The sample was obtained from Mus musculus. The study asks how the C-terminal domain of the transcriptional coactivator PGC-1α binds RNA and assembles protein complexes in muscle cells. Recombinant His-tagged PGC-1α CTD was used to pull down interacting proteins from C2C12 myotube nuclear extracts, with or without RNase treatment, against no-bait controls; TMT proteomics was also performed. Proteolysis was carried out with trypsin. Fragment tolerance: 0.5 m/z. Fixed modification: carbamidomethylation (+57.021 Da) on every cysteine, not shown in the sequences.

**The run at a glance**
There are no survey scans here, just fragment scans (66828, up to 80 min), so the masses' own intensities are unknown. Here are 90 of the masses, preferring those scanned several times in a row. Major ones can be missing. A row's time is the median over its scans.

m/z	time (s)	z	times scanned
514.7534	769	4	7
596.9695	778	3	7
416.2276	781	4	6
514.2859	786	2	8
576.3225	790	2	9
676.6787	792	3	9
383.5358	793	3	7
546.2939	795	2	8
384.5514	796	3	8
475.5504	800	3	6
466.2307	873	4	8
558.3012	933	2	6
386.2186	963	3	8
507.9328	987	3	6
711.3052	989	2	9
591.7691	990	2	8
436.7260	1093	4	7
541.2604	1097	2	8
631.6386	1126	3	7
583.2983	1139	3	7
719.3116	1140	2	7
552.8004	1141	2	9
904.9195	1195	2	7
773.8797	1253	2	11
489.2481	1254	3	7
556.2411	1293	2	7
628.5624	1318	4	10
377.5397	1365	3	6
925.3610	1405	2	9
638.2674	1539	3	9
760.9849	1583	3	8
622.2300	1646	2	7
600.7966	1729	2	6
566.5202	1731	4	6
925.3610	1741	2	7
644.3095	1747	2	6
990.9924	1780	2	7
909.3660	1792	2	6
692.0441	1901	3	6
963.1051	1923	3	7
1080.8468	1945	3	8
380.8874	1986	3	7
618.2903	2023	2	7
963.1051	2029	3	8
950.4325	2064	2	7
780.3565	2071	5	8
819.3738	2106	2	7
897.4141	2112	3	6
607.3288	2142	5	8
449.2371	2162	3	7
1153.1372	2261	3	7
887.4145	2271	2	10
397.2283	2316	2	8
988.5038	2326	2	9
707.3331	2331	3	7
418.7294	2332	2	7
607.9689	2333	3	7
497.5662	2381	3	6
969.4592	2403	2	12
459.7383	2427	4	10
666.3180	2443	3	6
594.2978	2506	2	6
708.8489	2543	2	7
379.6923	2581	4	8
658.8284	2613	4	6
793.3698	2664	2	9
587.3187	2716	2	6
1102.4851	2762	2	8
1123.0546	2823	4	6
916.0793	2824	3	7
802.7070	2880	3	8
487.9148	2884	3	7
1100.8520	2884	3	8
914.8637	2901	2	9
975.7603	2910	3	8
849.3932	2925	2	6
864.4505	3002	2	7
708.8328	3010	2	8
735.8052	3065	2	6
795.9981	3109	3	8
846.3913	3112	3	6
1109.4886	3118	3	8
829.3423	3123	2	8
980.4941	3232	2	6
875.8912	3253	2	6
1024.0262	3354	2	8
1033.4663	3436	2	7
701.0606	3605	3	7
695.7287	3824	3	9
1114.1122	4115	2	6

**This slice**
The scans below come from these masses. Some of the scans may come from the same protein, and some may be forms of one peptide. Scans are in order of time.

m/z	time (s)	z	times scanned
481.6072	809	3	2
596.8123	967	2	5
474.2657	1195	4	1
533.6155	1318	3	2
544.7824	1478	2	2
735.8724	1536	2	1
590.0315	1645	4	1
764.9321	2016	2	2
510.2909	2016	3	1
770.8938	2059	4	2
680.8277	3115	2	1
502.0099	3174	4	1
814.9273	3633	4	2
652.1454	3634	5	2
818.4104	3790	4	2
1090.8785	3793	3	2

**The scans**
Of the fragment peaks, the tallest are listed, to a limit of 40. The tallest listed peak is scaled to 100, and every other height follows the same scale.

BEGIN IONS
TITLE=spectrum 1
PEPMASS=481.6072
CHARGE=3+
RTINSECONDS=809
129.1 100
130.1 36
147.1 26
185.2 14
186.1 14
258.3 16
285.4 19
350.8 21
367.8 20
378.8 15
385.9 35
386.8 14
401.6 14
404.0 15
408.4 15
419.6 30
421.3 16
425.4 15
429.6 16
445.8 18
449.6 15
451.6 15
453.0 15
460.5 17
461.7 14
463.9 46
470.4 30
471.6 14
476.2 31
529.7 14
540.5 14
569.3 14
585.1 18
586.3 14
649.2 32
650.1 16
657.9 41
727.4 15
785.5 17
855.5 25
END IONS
Fragment annotation: -
ID: not identified

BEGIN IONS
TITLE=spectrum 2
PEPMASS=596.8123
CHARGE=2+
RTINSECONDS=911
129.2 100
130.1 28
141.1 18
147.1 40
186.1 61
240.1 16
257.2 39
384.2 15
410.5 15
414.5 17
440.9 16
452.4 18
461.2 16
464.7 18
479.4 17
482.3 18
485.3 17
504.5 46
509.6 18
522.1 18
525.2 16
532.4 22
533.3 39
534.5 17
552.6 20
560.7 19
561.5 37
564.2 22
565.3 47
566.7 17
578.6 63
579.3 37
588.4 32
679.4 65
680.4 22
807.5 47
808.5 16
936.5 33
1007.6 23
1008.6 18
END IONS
Fragment annotation: y1-H2O at 129.2; y1 at 147.1; b2 at 186.1; b3-NH3 at 240.1; b3 at 257.2; y10²⁺ at 504.5; y11²⁺ at 561.5; y7 at 679.4; y7 13C at 680.4; y8 at 807.5; y8 13C at 808.5; y9 at 936.5; y10 at 1007.6; y10 13C at 1008.6
ID: ANAEKTSGSSIK
Assignment confidence: 99%
Other contenders: none close
Protein: ATP synthase F(1) complex subunit epsilon, mitochondrial (Atp5f1e, P56382)

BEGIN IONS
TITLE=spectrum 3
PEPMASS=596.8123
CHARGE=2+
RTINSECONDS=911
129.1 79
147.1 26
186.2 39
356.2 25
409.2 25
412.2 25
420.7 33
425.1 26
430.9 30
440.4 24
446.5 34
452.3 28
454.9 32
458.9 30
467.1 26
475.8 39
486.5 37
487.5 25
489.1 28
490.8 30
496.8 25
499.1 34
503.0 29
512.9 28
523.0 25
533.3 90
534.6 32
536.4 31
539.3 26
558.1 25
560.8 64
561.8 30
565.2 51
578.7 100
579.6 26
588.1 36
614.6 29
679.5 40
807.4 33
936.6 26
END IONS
The same precursor as scan 2 and at about the same time. The peaks in common include scan 2's b2, y1, y7, y8 and y9.
Fragment annotation: y1-H2O at 129.1; y1 at 147.1; b2 at 186.2; p-H2O²⁺ at 588.1; y7 at 679.5; y8 at 807.4; y9 at 936.6
ID: ANAEKTSGSSIK
Assignment confidence: 99%
Other contenders: none close
Protein: ATP synthase F(1) complex subunit epsilon, mitochondrial (Atp5f1e, P56382)

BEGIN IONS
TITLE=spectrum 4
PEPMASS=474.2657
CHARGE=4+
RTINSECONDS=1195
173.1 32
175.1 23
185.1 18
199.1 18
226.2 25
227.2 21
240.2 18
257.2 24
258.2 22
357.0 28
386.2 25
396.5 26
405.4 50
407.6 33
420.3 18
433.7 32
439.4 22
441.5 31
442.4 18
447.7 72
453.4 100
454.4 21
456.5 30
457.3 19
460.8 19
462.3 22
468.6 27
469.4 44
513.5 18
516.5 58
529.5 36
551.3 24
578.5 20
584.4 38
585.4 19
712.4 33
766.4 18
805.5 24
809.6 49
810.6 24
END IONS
Fragment annotation: -
ID: unassigned

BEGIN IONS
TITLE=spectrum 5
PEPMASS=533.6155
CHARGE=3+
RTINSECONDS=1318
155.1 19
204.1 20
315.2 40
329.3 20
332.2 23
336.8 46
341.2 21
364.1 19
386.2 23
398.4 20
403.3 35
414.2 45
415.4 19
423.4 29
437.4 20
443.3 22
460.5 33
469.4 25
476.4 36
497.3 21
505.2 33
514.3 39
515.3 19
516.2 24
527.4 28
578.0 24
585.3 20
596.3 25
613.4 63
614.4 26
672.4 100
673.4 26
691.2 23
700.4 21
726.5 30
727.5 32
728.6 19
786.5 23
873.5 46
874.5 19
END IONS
Fragment annotation: y2 at 204.1; y3 at 332.2; y6²⁺ at 336.8; b7²⁺ at 364.1; b8-H2O²⁺ at 398.4; y8²⁺ at 437.4; y4 at 460.5; b5-NH3 at 497.3; b5 at 514.3; b6-NH3 at 596.3; b6 at 613.4; b6 13C at 614.4; y6 at 672.4; y6 13C at 673.4; y13²⁺ at 700.4; b7 at 726.5; y7 at 786.5; y8 at 873.5; y8 13C at 874.5
ID: KAPGCVLSNPDQKGK
Assignment confidence: 99%
Other contenders: none close
Protein: Nuclear factor 1 C-type (Nfic, P70255)

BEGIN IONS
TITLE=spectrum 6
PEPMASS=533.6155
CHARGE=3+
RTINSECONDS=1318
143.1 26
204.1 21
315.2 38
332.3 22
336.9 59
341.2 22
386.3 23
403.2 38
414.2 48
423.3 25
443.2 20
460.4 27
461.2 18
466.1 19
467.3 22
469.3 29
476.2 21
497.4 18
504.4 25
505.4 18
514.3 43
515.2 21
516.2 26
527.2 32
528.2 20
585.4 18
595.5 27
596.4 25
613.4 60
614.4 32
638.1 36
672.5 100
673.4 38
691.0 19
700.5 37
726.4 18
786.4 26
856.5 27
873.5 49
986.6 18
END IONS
Same precursor as scan 5 and at about the same time. Recurring here: scan 5's y2, y3, y4, y6, y6²⁺, y7, y8 and y13²⁺.
Fragment annotation: y2 at 204.1; y3 at 332.3; y6²⁺ at 336.9; y4-NH3 at 443.2; y4 at 460.4; b13³⁺ at 466.1; y13³⁺ at 467.3; b5 at 514.3; b6 at 613.4; b6 13C at 614.4; y6 at 672.5; y6 13C at 673.4; y13²⁺ at 700.5; b7 at 726.4; y7 at 786.4; y8-NH3 at 856.5; y8 at 873.5; y9 at 986.6
ID: KAPGCVLSNPDQKGK
Assignment confidence: 99%
Other contenders: none close
Protein: Nuclear factor 1 C-type (Nfic, P70255)

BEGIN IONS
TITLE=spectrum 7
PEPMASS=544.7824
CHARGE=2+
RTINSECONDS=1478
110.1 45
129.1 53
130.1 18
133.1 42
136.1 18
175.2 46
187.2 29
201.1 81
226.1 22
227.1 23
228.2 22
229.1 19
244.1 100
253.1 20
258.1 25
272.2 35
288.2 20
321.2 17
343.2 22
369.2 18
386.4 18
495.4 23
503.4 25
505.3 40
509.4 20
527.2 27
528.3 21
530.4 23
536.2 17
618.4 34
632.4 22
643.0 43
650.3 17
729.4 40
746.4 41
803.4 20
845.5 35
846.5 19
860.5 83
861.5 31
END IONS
Fragment annotation: -
ID: unknown

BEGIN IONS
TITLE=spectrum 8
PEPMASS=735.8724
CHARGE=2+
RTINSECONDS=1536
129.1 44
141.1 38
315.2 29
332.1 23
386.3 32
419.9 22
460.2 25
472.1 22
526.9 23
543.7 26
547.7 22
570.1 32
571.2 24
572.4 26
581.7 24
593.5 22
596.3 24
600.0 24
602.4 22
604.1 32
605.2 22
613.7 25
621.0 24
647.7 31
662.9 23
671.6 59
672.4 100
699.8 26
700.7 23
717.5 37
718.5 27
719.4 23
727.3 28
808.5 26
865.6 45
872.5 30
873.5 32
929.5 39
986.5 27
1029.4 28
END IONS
Compared with scan 5, the neutral mass is about 128.09 Da lighter. Shared peaks include that scan's y4, y6 and y8. Shifted by that mass: scan 5's b5 to 386.3 (b4 here).
Fragment annotation: y1-H2O at 129.1; a2 at 141.1; y3-NH3 at 315.2; b4 at 386.3; y4 at 460.2; y10²⁺ at 543.7; b13²⁺ at 662.9; y6 at 672.4; p-H2O²⁺ at 727.3; y8 at 873.5; y9 at 986.5
ID: APGCVLSNPDQKGK
Assignment confidence: 99%
Other contenders: none close
Protein: Nuclear factor 1 C-type (Nfic, P70255)

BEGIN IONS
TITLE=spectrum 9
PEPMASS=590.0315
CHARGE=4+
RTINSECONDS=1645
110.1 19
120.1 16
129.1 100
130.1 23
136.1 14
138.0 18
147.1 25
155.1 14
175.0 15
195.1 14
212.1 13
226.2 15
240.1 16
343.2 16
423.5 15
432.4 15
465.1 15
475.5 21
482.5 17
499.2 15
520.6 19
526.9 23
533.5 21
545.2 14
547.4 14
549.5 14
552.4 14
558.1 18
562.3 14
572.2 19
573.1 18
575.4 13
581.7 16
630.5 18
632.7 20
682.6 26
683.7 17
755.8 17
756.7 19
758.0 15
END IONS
Fragment annotation: imm(H) at 110.1; y1-H2O at 129.1; y1 at 147.1; b3 at 343.2; y4 at 465.1
ID: QDVSLPKPHAVGCECTLCSAK
Assignment confidence: 90%
Other contenders: none close
Protein: Short transient receptor potential channel 1 (Trpc1, Q61056)

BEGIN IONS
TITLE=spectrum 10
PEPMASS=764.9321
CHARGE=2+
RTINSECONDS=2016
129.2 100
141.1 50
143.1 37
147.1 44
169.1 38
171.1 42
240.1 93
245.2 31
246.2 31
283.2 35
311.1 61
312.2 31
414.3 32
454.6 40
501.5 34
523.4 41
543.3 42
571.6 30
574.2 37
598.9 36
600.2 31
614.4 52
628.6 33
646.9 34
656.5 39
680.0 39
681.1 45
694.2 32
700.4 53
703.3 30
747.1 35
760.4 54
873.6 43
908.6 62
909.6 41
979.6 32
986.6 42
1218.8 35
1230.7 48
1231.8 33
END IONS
Fragment annotation: a2 at 143.1; y1 at 147.1; b2 at 171.1; b4 at 414.3; b5 at 543.3; y12²⁺ at 680.0; y6 at 703.3; y7 at 760.4; y8 at 873.6; y9 at 986.6; y11 at 1230.7; y11 13C at 1231.8
ID: AVKDELLGEKAEVK
Assignment confidence: 99%
Other contenders: none close
Protein: Nuclear factor 1 C-type (Nfic, P70255)

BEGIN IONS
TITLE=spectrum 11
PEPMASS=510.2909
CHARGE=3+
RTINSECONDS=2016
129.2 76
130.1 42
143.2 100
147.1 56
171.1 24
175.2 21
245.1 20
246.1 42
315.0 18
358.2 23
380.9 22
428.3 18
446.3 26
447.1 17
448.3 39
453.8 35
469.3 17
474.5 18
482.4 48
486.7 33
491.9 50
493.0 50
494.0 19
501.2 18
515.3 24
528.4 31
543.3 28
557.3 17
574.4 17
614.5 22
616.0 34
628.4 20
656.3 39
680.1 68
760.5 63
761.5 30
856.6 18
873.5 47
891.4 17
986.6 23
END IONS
The same neutral mass as scan 10, at another charge and at about the same time. Recurring here: that scan's b2, b5, y1, y7, y8, y9 and y12²⁺.
Fragment annotation: y1-H2O at 129.2; a2 at 143.2; y1 at 147.1; b2 at 171.1; y2 at 246.1; y3-NH3 at 358.2; y7²⁺ at 380.9; y4-H2O or y8-H2O²⁺ at 428.3; y4 at 446.3; y12³⁺ at 453.8; b9-H2O²⁺ at 469.3; y13³⁺ at 486.7; a5 at 515.3; b5 at 543.3; y5-NH3 at 557.3; y5 at 574.4; y11²⁺ at 616.0; a6 at 628.4; b6 at 656.3; y12²⁺ at 680.1; y7 at 760.5; y7 13C at 761.5; y8 at 873.5; y9 at 986.6
ID: AVKDELLGEKAEVK
Assignment confidence: 99%
Other contenders: none close
Protein: Nuclear factor 1 C-type (Nfic, P70255)

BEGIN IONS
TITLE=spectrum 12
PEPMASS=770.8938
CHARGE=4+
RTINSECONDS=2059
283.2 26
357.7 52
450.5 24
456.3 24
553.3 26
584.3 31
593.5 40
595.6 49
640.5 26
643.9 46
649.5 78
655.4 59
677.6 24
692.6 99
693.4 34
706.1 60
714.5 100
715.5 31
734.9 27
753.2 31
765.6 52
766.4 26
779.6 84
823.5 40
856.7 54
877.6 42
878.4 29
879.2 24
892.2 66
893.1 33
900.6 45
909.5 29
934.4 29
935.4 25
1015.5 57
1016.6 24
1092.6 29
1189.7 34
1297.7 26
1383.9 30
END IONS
Fragment annotation: y12²⁺ at 595.6; y13²⁺ at 643.9; y6 at 655.4; y14²⁺ at 692.6; b16²⁺ at 734.9; y8 at 823.5; b10-NH3 at 909.5; y11 at 1092.6; y12 at 1189.7; y14 at 1383.9
ID: EEGKGPVAGTGASTPEGTAPPPPTAPAPPKGEK
Assignment confidence: 90%
Other contenders: none close
Protein: Nonsense-mediated mRNA decay factor SMG9 (Smg9, Q9DB90)

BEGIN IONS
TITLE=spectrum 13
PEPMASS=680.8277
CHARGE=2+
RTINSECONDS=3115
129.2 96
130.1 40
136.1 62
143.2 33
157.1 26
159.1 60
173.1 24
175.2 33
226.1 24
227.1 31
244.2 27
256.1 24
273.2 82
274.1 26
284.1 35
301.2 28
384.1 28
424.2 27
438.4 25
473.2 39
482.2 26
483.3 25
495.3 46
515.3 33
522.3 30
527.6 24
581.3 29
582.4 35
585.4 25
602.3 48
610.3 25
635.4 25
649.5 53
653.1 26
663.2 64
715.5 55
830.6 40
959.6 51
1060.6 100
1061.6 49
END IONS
Fragment annotation: y1-H2O at 157.1; imm(W) at 159.1; y1 at 175.2; a2 at 273.2; b2-NH3 at 284.1; b2 at 301.2; b3-H2O at 384.1; y5 at 473.2; y6-NH3 at 585.4; y6 at 602.3; y7 at 715.5; y8 at 830.6; y9 at 959.6; y10 at 1060.6; y10 13C at 1061.6
ID: NWTEDIEGGIAR
Assignment confidence: 99%
Other contenders: none close
Protein: a variant or close relative of Nuclear factor 1 C-type (Nfic, P70255)

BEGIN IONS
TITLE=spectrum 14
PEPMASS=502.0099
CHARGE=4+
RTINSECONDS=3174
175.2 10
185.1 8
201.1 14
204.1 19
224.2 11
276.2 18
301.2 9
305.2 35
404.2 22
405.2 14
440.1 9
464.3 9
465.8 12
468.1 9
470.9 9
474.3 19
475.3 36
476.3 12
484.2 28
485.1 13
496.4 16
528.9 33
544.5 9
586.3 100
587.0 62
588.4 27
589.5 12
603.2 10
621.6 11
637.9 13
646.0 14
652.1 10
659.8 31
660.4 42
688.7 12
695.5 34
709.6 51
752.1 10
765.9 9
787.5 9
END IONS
Fragment annotation: a2 at 201.1; y2 at 204.1; y3 at 305.2; y4 at 404.2; b4-H2O or b7²⁺ at 464.3; y5 at 475.3; y5 13C at 476.3; b8²⁺ at 528.9; b9²⁺ at 586.3; y6 at 588.4; y6 13C at 589.5; b10²⁺ at 659.8; b11²⁺ at 709.6; b12²⁺ at 765.9
ID: DIRPECREDFVLAVTGK
Assignment confidence: 99%
Other contenders: none close
Protein: Nuclear factor 1 C-type (Nfic, P70255)

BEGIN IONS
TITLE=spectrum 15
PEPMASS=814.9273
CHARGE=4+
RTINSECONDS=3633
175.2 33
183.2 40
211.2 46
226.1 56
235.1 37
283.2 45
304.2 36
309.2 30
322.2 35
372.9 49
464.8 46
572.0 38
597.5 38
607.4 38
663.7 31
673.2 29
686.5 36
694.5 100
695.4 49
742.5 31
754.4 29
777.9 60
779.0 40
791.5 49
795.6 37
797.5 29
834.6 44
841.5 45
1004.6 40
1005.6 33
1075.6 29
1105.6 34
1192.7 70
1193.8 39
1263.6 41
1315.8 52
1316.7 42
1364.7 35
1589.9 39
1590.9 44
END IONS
Fragment annotation: y1 at 175.2; b6²⁺ or b3-H2O at 304.2; b3 at 322.2; b9²⁺ at 464.8; y5 at 597.5; b6 at 607.4; b13²⁺ at 673.2; y6 at 694.5; y6 13C at 695.4; b15²⁺ at 777.9; b8 at 791.5; y14²⁺ at 795.6; b16²⁺ at 834.6; y7 at 841.5; y8 at 1004.6; b10 at 1075.6; y9 at 1105.6; y10 at 1192.7; y10 13C at 1193.8; y11 at 1263.6; y12 at 1364.7; y14 at 1589.9; y14 13C at 1590.9
ID: SPHPTSALHFPATPILPQTASTYFPHTAIR
Assignment confidence: 99%
Other contenders: none close
Protein: Nuclear factor 1 C-type (Nfic, P70255)

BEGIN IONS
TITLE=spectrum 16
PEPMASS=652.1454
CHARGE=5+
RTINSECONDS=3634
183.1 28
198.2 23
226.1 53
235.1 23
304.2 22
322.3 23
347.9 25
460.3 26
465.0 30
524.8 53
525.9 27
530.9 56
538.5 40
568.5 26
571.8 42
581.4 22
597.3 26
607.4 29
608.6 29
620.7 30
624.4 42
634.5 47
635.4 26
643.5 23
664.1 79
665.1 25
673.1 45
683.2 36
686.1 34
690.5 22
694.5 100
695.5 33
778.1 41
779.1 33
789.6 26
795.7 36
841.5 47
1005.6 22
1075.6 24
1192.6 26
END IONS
Same neutral mass as scan 15, at another charge and at about the same time. Shared peaks include scan 15's b10, b13²⁺, b15²⁺, y5, y6, y7, y10 and y14²⁺.
Fragment annotation: b3-H2O or b6²⁺ at 304.2; b3 at 322.3; y6²⁺ at 347.9; y4 at 460.3; b9²⁺ at 465.0; b10²⁺ at 538.5; y15³⁺ at 568.5; y5 at 597.3; b6 at 607.4; b13²⁺ at 673.1; y12²⁺ or b20-H2O³⁺ at 683.2; y6 at 694.5; y6 13C at 695.5; b15²⁺ at 778.1; y14²⁺ at 795.7; y7 at 841.5; b10 at 1075.6; y10 at 1192.6
ID: SPHPTSALHFPATPILPQTASTYFPHTAIR
Assignment confidence: 99%
Other contenders: none close
Protein: Nuclear factor 1 C-type (Nfic, P70255)

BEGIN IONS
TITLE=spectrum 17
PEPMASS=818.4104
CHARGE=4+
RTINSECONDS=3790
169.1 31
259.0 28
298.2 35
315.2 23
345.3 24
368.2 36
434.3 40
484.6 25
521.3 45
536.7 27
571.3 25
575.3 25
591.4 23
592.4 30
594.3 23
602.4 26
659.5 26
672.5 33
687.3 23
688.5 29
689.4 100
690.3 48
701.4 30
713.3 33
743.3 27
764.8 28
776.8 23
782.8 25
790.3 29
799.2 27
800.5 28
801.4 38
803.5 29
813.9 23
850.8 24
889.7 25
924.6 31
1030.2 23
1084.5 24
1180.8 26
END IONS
Fragment annotation: b3 at 298.2; y7²⁺ or y3-H2O at 345.3; y4 at 434.3; y5 at 521.3; y6-NH3 at 575.3; y6 at 592.4; y7 at 689.4; y7 13C at 690.3; b8 at 713.3; y8 at 803.5; y16²⁺ at 850.8; b10 at 924.6; b21-H2O²⁺ at 1030.2
ID: TPVVTGTGPNFSLGELQGHLAYDLNPASAGMR
Assignment confidence: 90%
Other contenders: none close
Protein: Nuclear factor 1 C-type (Nfic, P70255)

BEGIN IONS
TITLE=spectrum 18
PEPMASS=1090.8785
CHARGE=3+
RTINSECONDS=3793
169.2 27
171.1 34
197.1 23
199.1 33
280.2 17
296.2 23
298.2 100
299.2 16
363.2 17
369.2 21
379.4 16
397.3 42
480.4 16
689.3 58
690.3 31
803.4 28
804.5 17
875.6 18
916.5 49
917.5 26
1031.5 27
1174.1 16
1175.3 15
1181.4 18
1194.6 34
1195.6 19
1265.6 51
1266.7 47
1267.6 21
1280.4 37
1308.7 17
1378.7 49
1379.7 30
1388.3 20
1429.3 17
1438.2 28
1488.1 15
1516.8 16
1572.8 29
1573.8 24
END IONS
The same neutral mass as scan 17, in a different charge state and at about the same time. Shared peaks include that scan's b3, y7 and y8.
Fragment annotation: a2 at 171.1; b2 at 199.1; b3-H2O at 280.2; b3 at 298.2; y3 at 363.2; a4 at 369.2; b4-H2O at 379.4; b4 at 397.3; b5-H2O at 480.4; y7 at 689.3; y7 13C at 690.3; y8 at 803.4; y8 13C at 804.5; y9 at 916.5; y9 13C at 917.5; y10 at 1031.5; y22²⁺ at 1174.1; y11 at 1194.6; y11 13C at 1195.6; y12 at 1265.6; y12 13C at 1266.7; y13 at 1378.7; y13 13C at 1379.7; y28²⁺ at 1438.2; y15 at 1572.8; y15 13C at 1573.8
ID: TPVVTGTGPNFSLGELQGHLAYDLNPASAGMR
Assignment confidence: 90%
Other contenders: none close
Protein: Nuclear factor 1 C-type (Nfic, P70255)

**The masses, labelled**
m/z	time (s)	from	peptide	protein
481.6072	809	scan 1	no label	-
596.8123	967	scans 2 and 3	ANAEKTSGSSIK	Atp5f1e
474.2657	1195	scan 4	no label	-
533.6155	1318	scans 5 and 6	KAPGCVLSNPDQKGK	Nfic
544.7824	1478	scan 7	no label	-
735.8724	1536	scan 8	APGCVLSNPDQKGK	Nfic
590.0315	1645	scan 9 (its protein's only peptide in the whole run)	QDVSLPKPHAVGCECTLCSAK	Trpc1 (rests on one peptide)
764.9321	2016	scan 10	AVKDELLGEKAEVK	Nfic
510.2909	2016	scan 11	AVKDELLGEKAEVK	Nfic
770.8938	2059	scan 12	EEGKGPVAGTGASTPEGTAPPPPTAPAPPKGEK	Smg9
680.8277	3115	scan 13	NWTEDIEGGIAR	a variant or close relative of Nfic
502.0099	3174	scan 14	DIRPECREDFVLAVTGK	Nfic
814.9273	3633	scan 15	SPHPTSALHFPATPILPQTASTYFPHTAIR	Nfic
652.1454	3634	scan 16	SPHPTSALHFPATPILPQTASTYFPHTAIR	Nfic
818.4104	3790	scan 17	TPVVTGTGPNFSLGELQGHLAYDLNPASAGMR	Nfic
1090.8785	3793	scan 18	TPVVTGTGPNFSLGELQGHLAYDLNPASAGMR	Nfic

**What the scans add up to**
- Scans 5, 6, 8, 10, 11, 13, 14, 15, 16, 17 and 18: 7 peptides of Nuclear factor 1 C-type (Nfic, P70255) or of its close relatives.